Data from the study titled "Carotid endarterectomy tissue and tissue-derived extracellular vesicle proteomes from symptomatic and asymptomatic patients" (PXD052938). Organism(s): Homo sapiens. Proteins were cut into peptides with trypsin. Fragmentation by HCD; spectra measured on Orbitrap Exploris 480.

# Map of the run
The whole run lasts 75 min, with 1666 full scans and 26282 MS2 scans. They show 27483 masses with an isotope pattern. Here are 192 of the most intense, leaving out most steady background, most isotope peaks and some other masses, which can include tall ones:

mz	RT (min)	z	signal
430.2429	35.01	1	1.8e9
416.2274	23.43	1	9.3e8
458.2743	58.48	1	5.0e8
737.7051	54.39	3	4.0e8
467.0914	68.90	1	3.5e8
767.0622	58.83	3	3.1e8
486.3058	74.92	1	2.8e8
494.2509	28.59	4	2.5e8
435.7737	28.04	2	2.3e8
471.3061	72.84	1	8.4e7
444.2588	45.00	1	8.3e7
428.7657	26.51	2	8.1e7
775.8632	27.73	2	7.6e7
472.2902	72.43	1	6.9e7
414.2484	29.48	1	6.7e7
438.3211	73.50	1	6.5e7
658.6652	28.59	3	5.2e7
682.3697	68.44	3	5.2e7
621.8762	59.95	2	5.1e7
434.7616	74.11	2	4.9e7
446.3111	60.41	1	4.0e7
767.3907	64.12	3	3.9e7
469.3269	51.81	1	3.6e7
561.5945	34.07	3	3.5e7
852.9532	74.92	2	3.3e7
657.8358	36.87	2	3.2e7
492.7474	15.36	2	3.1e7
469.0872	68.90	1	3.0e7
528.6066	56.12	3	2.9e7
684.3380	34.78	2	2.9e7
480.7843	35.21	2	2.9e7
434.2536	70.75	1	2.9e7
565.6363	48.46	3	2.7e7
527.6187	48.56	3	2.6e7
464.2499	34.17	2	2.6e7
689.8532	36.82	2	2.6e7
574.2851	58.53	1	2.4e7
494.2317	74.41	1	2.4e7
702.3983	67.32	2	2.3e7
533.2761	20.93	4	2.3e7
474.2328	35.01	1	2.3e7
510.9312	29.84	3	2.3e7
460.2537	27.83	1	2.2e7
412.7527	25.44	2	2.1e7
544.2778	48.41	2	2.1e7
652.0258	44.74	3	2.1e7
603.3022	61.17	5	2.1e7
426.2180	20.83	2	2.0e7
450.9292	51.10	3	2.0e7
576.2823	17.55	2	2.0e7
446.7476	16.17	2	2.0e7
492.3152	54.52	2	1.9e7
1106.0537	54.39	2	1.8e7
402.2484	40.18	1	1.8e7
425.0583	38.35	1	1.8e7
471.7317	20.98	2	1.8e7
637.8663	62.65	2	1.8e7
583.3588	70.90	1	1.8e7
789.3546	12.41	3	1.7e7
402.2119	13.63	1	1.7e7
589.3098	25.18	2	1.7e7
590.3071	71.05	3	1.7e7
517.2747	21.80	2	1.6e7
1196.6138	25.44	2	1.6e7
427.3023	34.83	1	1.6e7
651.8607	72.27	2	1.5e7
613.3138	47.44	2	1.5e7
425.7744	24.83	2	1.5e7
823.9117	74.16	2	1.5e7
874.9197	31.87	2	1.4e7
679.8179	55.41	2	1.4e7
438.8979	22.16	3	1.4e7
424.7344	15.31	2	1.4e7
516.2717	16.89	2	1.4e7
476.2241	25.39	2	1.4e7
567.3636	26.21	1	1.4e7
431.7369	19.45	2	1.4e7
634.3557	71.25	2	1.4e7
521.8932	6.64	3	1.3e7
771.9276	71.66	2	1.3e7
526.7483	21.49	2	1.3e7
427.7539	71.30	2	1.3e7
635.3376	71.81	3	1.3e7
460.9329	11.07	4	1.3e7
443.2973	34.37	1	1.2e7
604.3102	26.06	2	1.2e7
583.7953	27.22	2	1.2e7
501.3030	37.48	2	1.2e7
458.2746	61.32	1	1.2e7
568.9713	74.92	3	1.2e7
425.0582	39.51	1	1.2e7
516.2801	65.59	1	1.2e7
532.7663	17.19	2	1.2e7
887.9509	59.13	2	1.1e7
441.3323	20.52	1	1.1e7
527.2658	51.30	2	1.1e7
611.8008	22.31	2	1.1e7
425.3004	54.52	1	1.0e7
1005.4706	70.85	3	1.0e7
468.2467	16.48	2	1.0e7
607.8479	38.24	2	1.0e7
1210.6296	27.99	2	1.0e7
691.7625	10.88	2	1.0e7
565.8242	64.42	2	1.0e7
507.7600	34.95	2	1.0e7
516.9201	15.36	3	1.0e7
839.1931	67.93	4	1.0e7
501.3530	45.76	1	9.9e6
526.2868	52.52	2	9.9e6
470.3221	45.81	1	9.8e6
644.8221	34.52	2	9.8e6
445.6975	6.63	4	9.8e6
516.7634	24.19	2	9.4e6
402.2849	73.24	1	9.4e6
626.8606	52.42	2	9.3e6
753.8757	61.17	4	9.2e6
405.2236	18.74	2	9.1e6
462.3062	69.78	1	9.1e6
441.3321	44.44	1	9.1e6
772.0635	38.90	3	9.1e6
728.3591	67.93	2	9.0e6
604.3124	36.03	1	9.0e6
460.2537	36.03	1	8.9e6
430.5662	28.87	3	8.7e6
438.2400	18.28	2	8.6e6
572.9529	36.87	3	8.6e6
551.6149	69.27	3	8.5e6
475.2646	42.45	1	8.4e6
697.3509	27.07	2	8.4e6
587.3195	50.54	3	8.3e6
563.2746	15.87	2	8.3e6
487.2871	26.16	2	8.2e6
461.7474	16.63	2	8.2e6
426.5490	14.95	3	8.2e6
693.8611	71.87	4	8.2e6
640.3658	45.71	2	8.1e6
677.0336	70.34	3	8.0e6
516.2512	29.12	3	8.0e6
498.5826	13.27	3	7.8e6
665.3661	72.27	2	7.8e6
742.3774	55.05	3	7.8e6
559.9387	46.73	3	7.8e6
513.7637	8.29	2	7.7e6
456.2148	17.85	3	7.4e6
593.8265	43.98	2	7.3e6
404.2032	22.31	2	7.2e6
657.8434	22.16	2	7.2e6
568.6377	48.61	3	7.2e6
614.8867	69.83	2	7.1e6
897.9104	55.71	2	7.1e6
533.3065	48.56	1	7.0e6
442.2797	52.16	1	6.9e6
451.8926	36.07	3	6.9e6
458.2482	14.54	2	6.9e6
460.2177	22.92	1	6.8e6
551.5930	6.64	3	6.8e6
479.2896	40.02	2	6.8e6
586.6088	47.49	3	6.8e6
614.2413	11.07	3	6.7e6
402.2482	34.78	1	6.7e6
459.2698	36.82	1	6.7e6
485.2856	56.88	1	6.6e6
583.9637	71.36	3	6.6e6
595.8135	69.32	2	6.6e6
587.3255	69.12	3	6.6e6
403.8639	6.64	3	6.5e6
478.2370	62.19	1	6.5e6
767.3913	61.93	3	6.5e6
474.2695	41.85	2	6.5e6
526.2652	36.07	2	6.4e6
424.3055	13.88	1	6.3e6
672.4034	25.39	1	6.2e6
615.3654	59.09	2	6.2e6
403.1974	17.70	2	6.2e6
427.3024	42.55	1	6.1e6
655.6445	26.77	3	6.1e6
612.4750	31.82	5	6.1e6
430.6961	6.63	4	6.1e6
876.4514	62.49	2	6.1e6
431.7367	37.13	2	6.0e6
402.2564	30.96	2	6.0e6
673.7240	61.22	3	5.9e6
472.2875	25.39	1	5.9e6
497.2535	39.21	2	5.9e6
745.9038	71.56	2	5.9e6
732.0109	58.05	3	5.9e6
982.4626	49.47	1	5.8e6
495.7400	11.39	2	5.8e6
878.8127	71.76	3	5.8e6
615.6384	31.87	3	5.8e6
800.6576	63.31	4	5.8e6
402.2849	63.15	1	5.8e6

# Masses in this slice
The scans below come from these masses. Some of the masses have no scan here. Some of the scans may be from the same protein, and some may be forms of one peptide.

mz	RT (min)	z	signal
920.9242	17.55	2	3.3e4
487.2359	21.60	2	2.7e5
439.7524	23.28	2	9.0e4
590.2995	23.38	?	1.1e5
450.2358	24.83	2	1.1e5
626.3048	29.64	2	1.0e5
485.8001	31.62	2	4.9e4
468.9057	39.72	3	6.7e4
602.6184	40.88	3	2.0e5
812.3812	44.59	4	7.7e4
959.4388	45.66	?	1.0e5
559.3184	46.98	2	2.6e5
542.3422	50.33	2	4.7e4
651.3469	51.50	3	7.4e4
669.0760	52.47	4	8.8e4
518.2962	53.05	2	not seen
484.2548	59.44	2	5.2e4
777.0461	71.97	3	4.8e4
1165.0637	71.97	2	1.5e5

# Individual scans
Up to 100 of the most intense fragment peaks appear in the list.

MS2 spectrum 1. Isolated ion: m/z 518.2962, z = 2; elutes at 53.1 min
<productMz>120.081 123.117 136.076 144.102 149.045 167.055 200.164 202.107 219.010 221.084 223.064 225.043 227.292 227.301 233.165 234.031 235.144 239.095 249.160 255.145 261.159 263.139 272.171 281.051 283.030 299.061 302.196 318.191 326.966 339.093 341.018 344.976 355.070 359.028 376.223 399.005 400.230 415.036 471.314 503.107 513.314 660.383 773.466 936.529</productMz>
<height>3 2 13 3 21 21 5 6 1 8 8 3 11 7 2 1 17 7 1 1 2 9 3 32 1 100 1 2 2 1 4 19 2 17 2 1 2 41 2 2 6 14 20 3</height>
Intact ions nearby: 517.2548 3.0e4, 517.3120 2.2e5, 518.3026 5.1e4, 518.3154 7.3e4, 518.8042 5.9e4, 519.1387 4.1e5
What each peak is:
263.139: y2 +PF
376.223: y3 +L
660.383: b6
773.466: b7 +L
120.081: imm(F)
Sequence: LKVDGFLPF, highly likely
Protein: Coiled-coil domain-containing protein 188 (CCDC188, H7C350)

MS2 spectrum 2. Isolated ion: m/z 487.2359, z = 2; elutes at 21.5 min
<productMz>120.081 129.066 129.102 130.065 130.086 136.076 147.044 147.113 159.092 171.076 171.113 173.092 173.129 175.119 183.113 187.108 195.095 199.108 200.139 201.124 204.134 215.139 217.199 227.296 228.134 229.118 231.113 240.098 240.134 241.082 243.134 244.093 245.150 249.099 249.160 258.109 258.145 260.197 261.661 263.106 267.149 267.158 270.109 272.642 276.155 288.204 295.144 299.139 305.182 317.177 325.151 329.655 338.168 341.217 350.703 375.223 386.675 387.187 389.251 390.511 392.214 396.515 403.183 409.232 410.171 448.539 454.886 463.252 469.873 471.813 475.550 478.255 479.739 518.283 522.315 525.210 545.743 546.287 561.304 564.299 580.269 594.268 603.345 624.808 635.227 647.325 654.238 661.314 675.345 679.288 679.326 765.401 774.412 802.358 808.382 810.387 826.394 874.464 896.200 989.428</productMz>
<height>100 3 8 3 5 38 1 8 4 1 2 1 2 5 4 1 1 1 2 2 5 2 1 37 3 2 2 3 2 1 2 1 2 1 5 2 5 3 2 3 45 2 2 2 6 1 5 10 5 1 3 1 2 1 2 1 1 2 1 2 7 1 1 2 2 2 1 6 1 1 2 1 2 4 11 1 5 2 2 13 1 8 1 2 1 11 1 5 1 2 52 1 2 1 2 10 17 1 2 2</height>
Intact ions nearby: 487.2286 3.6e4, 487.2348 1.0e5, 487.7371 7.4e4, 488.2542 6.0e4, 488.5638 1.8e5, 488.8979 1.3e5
What each peak is:
147.113: y1 +K
204.134: y2 +G
305.182: y3 +T
392.214: y4 +S
463.252: y5 +A
564.299: y6 +T
679.326: y7 +D
826.394: y8 +F
295.144: b2 +FF
410.171: b3 +D
129.102: y1-18
130.086: y1-17
187.108: y2-17
546.287: y6-18
661.314: y7-18
808.382: y8-18
267.149: a2
173.092: internal-TA
120.081: imm(F)
Sequence: FFDTASTGK, almost certain
Protein: Fibrinogen alpha chain (FGA, P02671)

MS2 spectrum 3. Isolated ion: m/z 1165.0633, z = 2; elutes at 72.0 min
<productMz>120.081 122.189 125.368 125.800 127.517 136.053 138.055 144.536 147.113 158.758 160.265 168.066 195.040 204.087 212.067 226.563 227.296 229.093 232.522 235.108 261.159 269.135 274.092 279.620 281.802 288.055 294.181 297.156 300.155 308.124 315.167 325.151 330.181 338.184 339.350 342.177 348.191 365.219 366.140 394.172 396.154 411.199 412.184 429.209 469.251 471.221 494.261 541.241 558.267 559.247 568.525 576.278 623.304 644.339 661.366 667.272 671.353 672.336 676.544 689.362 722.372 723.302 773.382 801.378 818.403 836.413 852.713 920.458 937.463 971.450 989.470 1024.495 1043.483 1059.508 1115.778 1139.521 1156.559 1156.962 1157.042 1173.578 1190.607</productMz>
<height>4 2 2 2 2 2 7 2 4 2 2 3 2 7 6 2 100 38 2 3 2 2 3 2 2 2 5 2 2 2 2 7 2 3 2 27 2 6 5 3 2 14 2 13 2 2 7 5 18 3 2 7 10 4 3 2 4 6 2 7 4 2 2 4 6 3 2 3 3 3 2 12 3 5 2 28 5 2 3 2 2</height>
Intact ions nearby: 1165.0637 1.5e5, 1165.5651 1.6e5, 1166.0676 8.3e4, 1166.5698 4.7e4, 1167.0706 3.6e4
What each peak is:
147.113: y1 +K
294.181: y2 +F
365.219: y3 +A
494.261: y4 +E
623.304: y5 +E
722.372: y6 +V
836.413: y7 +N
937.463: y8 +T
1024.495: y9 +S
1139.521: y10 +D
229.093: b2 +NN
342.177: b3 +L
429.209: b4 +S
576.278: b5 +F
689.362: b6 +I
818.403: b7 +E
1190.607: b11
348.191: y3-17
212.067: b2-17
325.151: b3-17
411.199: b4-18
412.184: b4-17
558.267: b5-18
559.247: b5-17
671.353: b6-18
672.336: b6-17
801.378: b7-17
1059.508: b10-18
1173.578: b11-17
661.366: a6
1156.559: parent-17^2
235.108: internal-SF
261.159: internal-FI
297.156: internal-NLS-18
300.155: internal-ALD
315.167: internal-NLS
120.081: imm(F)
Sequence: NNLSFIETSALDSTNVEEAFK, almost certain
Protein: Ras-related protein Rab-11B (RAB11B, Q15907)

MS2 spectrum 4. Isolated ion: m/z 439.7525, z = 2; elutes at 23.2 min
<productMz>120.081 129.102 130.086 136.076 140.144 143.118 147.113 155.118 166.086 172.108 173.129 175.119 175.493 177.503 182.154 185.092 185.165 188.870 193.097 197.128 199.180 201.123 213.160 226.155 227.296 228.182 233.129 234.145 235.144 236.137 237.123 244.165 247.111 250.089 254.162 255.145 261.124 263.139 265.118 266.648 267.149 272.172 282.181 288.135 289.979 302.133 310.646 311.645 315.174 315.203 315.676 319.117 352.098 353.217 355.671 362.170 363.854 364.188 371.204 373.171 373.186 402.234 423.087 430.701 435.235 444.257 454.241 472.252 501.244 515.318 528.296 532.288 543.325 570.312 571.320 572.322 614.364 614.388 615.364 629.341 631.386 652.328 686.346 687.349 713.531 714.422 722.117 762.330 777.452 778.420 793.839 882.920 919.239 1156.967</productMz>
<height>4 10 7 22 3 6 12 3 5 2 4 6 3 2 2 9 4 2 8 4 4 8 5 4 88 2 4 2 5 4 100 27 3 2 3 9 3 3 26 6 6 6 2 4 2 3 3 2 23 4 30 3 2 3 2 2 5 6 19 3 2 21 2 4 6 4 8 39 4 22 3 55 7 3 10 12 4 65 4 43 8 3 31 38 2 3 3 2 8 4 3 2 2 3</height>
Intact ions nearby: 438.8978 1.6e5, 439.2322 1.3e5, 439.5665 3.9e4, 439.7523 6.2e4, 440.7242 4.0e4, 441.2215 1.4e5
What each peak is:
147.113: y1 +K
244.165: y2 +P
315.203: y3 +A
402.234: y4 +S
515.318: y5 +I
614.388: y6 +V
777.452: y7 +Y
265.118: b2 +TY
364.188: b3 +V
129.102: y1-18
130.086: y1-17
226.155: y2-18
247.111: b2-18
237.123: a2
136.076: imm(Y)
Sequence: TYVISAPK, almost certain
Protein: Complement C5 (C5, P01031)

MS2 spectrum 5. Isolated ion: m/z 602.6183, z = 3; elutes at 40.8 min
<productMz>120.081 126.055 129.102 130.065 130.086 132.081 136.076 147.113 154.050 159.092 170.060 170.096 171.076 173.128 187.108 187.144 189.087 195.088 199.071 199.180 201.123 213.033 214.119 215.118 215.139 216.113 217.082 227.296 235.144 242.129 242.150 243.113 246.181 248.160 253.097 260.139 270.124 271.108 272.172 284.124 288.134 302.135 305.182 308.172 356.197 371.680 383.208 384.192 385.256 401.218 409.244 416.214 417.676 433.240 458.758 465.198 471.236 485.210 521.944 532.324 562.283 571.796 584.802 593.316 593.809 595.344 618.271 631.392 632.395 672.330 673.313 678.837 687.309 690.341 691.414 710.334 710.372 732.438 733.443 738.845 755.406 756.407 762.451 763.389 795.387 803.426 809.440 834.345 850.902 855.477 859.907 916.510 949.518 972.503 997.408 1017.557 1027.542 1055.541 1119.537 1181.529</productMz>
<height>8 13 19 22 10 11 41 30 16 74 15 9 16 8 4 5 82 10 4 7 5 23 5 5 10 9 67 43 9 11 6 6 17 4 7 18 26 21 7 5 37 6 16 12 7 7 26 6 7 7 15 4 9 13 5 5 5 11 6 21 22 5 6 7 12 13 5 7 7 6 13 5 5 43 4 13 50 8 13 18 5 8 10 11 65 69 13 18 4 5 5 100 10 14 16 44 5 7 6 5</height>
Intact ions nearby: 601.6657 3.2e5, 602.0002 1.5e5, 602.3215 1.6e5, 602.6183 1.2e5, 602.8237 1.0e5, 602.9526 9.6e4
What each peak is:
147.113: y1 +K
246.181: y2 +V
409.244: y3 +Y
595.344: y5 +SV
710.372: y6 +D
809.440: y7 +V
972.503: y8 +Y
1119.537: y9 +M[Oxidation]
710.334: y11^2 +HY
738.845: y12^2 +G
795.387: y13^2 +L
859.907: y14^2 +E
217.082: b2 +SE
687.309: b6
834.345: b7 +M[Oxidation]
417.676: b7^2
997.408: b8 +Y
129.102: y1-18
130.086: y1-17
1055.541: y9-64
763.389: y13-64^2
850.902: y14-18^2
199.071: b2-18
189.087: a2
284.124: internal-VDS-18
302.135: internal-VDS
308.172: internal-LGH
465.198: internal-YVDS
471.236: internal-LGHY
136.076: imm(Y)
Sequence: SELGHYM[Oxidation]YVDSVYVK, almost certain
Protein: MAM domain-containing protein 2 (MAMDC2, Q7Z304)
Likely co-fragmented peptide: NGKPVTTGVSETVFLPR/3 at m/z 601.33, with y2 272.172, y3 385.256, y4 532.324, y5 631.392, y6 732.438, b8 755.406

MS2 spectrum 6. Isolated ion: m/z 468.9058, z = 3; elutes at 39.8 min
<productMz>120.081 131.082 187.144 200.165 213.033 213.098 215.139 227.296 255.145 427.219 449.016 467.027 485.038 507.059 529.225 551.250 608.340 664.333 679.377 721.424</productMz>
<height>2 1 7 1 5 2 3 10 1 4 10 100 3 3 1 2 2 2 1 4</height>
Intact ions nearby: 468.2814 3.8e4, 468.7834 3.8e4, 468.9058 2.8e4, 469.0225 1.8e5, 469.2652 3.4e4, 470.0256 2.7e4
What each peak is:
551.250: y5
664.333: y6 +I
Sequence: IGEAEAAVIEAM[Oxidation]GK, about even
Protein: Flotillin-2 (FLOT2, Q14254), if the peptide is right

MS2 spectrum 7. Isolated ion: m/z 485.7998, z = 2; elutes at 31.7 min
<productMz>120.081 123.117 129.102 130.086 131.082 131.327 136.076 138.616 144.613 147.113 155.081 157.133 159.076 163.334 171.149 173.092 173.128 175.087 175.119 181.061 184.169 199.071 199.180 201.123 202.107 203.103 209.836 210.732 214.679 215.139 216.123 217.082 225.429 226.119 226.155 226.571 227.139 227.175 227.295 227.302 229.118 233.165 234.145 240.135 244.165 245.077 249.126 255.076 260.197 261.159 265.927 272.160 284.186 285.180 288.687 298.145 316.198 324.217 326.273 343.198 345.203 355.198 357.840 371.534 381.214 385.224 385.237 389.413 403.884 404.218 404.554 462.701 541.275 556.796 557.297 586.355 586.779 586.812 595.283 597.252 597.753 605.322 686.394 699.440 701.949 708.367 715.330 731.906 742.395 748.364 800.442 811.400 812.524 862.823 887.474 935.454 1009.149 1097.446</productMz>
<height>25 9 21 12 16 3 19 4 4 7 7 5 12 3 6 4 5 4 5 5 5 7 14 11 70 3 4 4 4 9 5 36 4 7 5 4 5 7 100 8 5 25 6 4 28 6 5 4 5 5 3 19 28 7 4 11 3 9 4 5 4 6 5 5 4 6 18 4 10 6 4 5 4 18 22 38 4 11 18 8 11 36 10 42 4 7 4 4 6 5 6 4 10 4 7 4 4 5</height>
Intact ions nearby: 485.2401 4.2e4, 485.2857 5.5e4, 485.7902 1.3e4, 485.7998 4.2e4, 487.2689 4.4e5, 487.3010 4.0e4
What each peak is:
147.113: y1 +K
244.165: y2 +P
586.355: y5 +TIQ
699.440: y6 +L
812.524: y7 +I
159.076: b2 +SA
272.160: b3 +I
129.102: y1-18
130.086: y1-17
226.155: y2-18
227.139: y2-17
355.198: y3-17
131.082: a2
343.198: internal-TIQ
Sequence: SAILTIQPK, almost certain
Protein: Complement C5 (C5, P01031)

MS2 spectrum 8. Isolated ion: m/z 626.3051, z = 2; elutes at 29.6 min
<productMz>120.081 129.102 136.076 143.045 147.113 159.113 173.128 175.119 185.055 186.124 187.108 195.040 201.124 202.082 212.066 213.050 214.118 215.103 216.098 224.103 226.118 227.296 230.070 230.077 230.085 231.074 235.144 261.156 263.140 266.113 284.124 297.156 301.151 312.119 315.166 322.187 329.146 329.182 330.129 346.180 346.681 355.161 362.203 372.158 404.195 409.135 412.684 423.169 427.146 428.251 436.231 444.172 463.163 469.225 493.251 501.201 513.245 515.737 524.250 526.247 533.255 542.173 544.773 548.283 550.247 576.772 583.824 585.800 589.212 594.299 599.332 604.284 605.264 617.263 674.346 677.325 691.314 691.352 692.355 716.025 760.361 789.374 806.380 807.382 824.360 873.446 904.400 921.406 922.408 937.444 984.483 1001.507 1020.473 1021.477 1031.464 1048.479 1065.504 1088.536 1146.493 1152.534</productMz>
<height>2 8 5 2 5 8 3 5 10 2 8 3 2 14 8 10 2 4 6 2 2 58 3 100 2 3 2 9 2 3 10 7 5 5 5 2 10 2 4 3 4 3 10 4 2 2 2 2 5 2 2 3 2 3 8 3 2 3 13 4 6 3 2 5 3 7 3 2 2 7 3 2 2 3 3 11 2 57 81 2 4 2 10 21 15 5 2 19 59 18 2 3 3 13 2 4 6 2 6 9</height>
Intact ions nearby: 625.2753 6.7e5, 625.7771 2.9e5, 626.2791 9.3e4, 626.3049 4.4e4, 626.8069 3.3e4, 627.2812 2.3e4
What each peak is:
147.113: y1 +K
261.156: y2 +N
362.203: y3 +T
548.283: y4 +W
677.325: y5 +E
824.360: y6 +M[Oxidation]
412.684: y6^2
937.444: y7 +L
469.225: y7^2
1065.504: y8 +Q
533.255: y8^2
1152.534: y9 +S
576.772: y9^2
187.108: b2 +VS
315.166: b3 +Q
428.251: b4 +L
129.102: y1-18
760.361: y6-64
873.446: y7-64
1001.507: y8-64
1048.479: y8-17
524.250: y8-18^2
1088.536: y9-64
544.773: y9-64^2
297.156: b3-18
159.113: a2
Sequence: VSQLM[Oxidation]EWTNK, almost certain
Protein: Dolichyl-diphosphooligosaccharide--protein glycosyltransferase subunit MAGT1 (MAGT1, Q9H0U3)

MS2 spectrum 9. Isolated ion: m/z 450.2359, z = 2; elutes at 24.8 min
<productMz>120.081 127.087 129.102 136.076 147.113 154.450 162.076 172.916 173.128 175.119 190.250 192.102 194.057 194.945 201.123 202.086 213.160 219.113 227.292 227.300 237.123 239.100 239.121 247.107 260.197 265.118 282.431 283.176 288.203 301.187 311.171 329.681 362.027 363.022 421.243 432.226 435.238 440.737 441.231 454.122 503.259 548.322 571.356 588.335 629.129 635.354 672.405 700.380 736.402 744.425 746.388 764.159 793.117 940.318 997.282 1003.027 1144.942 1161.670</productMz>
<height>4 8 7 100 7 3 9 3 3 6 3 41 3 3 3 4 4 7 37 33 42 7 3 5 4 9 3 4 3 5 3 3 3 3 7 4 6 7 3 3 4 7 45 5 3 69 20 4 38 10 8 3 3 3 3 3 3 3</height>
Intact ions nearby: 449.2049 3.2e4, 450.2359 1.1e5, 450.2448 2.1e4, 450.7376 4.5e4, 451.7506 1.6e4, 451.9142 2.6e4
What each peak is:
175.119: y1 +R
288.203: y2 +L
435.238: y3 +M[Oxidation]
548.322: y4 +L
635.354: y5 +S
736.402: y6 +T
265.118: b2 +YT
571.356: y5-64
672.405: y6-64
247.107: b2-18
237.123: a2
441.231: parent-18^2
173.128: internal-SL-28
201.123: internal-SL
136.076: imm(Y)
Sequence: YTSLM[Oxidation]LR, almost certain
Protein: WD repeat-containing protein 1 (WDR1, O75083)

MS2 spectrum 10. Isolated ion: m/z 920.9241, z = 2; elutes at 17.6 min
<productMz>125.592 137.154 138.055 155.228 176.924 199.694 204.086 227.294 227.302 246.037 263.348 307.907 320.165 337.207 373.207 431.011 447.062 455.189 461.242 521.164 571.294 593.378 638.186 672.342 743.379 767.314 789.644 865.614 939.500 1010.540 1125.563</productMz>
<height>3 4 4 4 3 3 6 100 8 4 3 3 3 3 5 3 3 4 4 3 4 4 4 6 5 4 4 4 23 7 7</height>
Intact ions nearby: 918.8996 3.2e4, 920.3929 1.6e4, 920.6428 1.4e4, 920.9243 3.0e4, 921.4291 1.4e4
What each peak is:
571.294: y5
672.342: y6 +T
743.379: y7 +A
939.500: y9 +PV
1010.540: y10 +A
1125.563: y11 +D
455.189: b5-18
Sequence: EGANTDQDAPVATNNPAR, highly likely
Protein: Sialic acid-binding Ig-like lectin 9 (SIGLEC9, Q9Y336)

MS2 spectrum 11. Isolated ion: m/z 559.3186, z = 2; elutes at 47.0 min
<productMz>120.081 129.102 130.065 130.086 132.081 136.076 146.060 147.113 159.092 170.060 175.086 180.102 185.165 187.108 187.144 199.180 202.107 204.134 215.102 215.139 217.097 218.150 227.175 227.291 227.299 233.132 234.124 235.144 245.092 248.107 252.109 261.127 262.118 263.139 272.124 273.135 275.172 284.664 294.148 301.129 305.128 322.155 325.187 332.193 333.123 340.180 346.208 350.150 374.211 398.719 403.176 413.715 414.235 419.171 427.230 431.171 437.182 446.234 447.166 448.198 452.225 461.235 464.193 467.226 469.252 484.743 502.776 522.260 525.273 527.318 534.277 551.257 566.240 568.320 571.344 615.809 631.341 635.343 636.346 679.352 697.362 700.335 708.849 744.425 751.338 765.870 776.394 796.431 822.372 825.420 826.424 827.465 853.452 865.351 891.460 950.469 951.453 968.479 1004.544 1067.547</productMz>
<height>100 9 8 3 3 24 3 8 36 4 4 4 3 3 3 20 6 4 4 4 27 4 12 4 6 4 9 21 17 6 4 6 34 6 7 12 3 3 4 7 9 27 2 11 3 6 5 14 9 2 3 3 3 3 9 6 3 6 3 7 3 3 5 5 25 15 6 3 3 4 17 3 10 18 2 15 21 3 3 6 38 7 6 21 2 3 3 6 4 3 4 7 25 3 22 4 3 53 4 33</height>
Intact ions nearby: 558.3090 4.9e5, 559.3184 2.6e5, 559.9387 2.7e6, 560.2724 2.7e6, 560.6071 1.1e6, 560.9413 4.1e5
What each peak is:
147.113: y1 +K
204.134: y2 +G
275.172: y3 +A
346.208: y4 +A
461.235: y5 +D
631.341: y7 +GL
744.425: y8 +L
891.460: y9 +M[Oxidation]
446.234: y9^2
1004.544: y10 +L
502.776: y10^2
227.175: b2 +IL
374.211: b3 +M[Oxidation]
129.102: y1-18
130.086: y1-17
187.108: y2-17
827.465: y9-64
414.235: y9-64^2
199.180: a2
527.318: parent-64^2
Sequence: ILM[Oxidation]LGLDAAGK, highly likely
Protein: ADP-ribosylation factor 6 (ARF6, P62330)
Likely co-fragmented peptide: FNWYVDGVEVHNAK/3 at m/z 559.94, with y2 218.150, b2 262.118, y3 332.193, b3 448.198, y4 469.252, y5 568.320, y6 697.362, y7 796.431, y8 853.452, y9 968.479, y10 1067.547

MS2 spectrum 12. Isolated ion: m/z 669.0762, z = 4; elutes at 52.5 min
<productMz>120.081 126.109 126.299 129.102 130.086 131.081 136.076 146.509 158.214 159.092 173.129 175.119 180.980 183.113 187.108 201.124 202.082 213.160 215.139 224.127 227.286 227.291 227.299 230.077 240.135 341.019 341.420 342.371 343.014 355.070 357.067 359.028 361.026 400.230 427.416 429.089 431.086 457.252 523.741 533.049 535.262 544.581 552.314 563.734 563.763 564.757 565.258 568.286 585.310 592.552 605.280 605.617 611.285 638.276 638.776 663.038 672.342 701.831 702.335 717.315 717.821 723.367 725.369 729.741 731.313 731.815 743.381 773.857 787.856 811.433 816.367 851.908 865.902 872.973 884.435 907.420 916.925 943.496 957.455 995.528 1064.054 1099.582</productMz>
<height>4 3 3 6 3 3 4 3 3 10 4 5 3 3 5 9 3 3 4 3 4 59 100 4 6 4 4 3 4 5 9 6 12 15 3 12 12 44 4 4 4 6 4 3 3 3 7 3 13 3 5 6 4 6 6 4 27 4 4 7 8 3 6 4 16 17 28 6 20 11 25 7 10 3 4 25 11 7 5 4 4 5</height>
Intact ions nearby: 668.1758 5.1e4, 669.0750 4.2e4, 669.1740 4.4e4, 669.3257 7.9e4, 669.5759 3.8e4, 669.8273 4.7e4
What each peak is:
175.119: y1 +R
400.230: y4 +PAG
457.252: y5 +G
585.310: y6 +Q
672.342: y7 +S
743.381: y8 +A
943.496: y10 +TV
1099.582: y12 +GV
230.077: b2 +ND
884.435: b8
564.757: b10^2 +ED
638.276: b11^2 +M[Oxidation]
731.313: b12^2 +W
787.856: b13^2 +L
816.367: b14^2 +G
544.581: b14^3
865.902: b15^2 +V
611.285: b16^3 +T
568.286: y6-17
725.369: y8-18
907.420: b16-18^2
957.455: b17-17^2
202.082: a2
159.092: imm(W)
638.776: b11^2 13C
731.815: b12^2 13C
Sequence: NDPGHHIIEDM[Oxidation]WLGVTVASQGPAGR, almost certain
Protein: Integrin alpha-3 (ITGA3, P26006)

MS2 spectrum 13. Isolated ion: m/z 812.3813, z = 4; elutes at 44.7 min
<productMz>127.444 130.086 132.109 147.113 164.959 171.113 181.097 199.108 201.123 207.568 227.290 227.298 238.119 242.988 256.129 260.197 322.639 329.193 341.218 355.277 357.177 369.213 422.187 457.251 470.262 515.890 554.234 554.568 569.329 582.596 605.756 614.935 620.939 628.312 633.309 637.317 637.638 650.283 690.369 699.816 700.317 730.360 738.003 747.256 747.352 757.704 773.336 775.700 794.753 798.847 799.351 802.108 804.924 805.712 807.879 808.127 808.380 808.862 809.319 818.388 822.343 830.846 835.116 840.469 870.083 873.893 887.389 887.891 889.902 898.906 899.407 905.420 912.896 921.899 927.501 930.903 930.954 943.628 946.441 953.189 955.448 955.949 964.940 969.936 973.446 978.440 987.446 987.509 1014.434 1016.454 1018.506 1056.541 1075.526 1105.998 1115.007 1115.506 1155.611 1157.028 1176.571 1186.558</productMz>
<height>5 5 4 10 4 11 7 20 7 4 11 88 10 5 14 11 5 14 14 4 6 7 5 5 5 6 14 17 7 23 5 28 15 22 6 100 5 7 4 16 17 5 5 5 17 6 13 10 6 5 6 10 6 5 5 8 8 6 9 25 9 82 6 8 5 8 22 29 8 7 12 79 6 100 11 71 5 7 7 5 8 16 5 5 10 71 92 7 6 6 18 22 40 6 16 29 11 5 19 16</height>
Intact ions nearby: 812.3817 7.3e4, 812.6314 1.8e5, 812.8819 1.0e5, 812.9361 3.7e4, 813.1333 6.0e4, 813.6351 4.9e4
What each peak is:
147.113: y1 +K
260.197: y2 +L
633.309: y5 +EED
747.352: y6 +N
818.388: y7 +A
905.420: y8 +S
1018.506: y9 +I
1075.526: y10 +G
1176.571: y11 +T
637.317: y12^2 +P
773.336: b7
650.283: b13^2
699.816: b14^2 +V
515.890: b15^3 +M[Oxidation]
830.846: b16^2 +D
554.234: b16^3
887.389: b17^2 +I
930.903: b18^2 +S
620.939: b18^3
987.446: b19^2 +L
1115.007: b22^2 +PTG
130.086: y1-17
628.312: y12-18^2
605.756: b12-18^2
921.899: b18-18^2
978.440: b19-18^2
1105.998: b22-18^2
807.879: parent-18^4
808.127: parent-17^4
171.113: internal-AV
181.097: internal-PT-18
199.108: internal-PT
201.123: internal-IS
238.119: internal-PTG-18
256.129: internal-PTG
369.213: internal-LPTG
554.568: b16^3 13C
700.317: b14^2 13C
808.380: parent-17^4 13C
887.891: b17^2 13C
1115.506: b22^2 13C
Sequence: PSREESSSGSSHAVM[Oxidation]DISLPTGISANEEDLK, almost certain
Protein: Complement C5 (C5, P01031)

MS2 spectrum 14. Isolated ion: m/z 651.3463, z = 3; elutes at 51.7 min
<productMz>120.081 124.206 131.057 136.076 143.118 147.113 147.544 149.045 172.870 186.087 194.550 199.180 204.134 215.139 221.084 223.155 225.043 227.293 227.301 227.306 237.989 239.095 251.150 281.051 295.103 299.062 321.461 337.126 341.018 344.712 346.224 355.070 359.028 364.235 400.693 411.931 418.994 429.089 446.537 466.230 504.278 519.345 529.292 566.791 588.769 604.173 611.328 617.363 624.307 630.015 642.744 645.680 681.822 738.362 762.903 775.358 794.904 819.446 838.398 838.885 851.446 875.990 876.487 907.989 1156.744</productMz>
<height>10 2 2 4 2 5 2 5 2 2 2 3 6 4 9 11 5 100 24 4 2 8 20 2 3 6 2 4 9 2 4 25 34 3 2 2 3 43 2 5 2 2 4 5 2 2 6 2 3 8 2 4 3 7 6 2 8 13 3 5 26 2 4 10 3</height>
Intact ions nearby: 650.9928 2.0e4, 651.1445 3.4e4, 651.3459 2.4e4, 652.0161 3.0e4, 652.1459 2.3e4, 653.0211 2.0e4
What each peak is:
566.791: y9^2
624.307: y10^2 +D
681.822: y11^2 +D
738.362: y12^2 +L
794.904: y13^2 +I
851.446: y14^2 +L
907.989: y15^2 +L
251.150: b2 +HL
364.235: b3 +L
762.903: y13-64^2
819.446: y14-64^2
875.990: y15-64^2
346.224: b3-18
223.155: a2
630.015: parent-64^3
876.487: y15-64^2 13C
Sequence: HLLILDDSVEM[Oxidation]EIRPR, more likely than not; else HLLILDDSVEMEIRP[Oxidation]R, less likely
Positional isomers that this scan does not fully resolve.
Protein: Dolichyl-diphosphooligosaccharide--protein glycosyltransferase subunit 1 (RPN1, P04843)

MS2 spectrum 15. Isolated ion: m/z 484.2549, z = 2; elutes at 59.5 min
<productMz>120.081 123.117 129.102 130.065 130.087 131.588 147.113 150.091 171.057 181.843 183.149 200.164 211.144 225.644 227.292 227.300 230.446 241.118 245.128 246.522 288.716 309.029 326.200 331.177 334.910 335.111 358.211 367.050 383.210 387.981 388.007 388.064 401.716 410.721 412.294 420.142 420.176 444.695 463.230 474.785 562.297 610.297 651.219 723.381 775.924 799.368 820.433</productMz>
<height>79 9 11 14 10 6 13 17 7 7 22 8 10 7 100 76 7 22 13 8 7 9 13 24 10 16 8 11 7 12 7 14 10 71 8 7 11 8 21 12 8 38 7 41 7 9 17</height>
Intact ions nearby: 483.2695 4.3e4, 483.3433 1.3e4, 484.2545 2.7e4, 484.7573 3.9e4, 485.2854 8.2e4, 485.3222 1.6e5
What each peak is:
147.113: y1 +K
463.230: y4 +GGW[Oxidation]
610.297: y5 +F
723.381: y6 +L
820.433: y7 +P
410.721: y7^2
245.128: b2 +FP
358.211: b3 +L
562.297: b5 +FG
129.102: y1-18
130.087: y1-17
331.177: y2-18
120.081: imm(F)
Sequence: FPLFGGW[Oxidation]K, more likely than not
Protein: Dolichyl-diphosphooligosaccharide--protein glycosyltransferase subunit 1 (RPN1, P04843), if the peptide is right

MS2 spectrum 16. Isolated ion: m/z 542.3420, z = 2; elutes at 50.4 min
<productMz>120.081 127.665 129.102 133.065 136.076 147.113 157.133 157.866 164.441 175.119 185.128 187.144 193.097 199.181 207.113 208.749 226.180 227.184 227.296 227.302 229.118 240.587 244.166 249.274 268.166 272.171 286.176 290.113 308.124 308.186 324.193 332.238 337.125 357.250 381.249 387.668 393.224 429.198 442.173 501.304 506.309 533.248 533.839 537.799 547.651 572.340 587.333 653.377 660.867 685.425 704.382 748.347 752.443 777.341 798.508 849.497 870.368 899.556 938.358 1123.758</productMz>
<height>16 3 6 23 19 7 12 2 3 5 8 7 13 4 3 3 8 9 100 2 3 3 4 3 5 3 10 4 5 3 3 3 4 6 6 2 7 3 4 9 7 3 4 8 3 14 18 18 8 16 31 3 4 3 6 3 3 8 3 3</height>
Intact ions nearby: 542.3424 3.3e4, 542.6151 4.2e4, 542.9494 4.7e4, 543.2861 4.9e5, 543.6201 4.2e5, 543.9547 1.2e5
What each peak is:
147.113: y1 +K
357.250: y3 +PL
501.304: y5 +GS
572.340: y6 +A
685.425: y7 +I
798.508: y8 +L
899.556: y9 +T
185.128: b2 +AL
286.176: b3 +T
129.102: y1-18
268.166: b3-18
381.249: b4-18
157.133: a2
Sequence: ALTLIAGSPLK, almost certain
Protein: Cullin-associated NEDD8-dissociated protein 1 (CAND1, Q86VP6)

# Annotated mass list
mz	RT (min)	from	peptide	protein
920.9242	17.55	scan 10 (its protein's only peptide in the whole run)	EGANTDQDAPVATNNPAR	SIGLEC9 (rests on one peptide)
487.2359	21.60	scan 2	FFDTASTGK	FGA
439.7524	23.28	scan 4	TYVISAPK	C5
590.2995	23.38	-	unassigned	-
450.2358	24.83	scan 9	YTSLM[Oxidation]LR	WDR1
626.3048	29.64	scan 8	VSQLM[Oxidation]EWTNK	MAGT1
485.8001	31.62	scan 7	SAILTIQPK	C5
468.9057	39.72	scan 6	IGEAEAAVIEAM[Oxidation]GK (uncertain)	FLOT2, if the peptide is right
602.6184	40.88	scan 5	SELGHYM[Oxidation]YVDSVYVK	MAMDC2
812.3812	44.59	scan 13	PSREESSSGSSHAVM[Oxidation]DISLPTGISANEEDLK	C5
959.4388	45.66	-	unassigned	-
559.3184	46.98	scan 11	ILM[Oxidation]LGLDAAGK	ARF6
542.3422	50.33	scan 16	ALTLIAGSPLK	CAND1
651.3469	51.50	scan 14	HLLILDDSVEM[Oxidation]EIRPR (site uncertain)	RPN1
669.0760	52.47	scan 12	NDPGHHIIEDM[Oxidation]WLGVTVASQGPAGR	ITGA3
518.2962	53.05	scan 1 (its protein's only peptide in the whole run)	LKVDGFLPF	CCDC188 (rests on one peptide)
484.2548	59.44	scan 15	FPLFGGW[Oxidation]K (uncertain)	RPN1, if the peptide is right
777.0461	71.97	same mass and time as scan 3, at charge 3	NNLSFIETSALDSTNVEEAFK	RAB11B
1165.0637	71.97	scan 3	NNLSFIETSALDSTNVEEAFK	RAB11B

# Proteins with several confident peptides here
- Scans 4, 7 and 13: 3 peptides of Complement C5 (C5, P01031). These scans cover residues 22-29, 82-90 and 1410-1440 of its 1676 residues.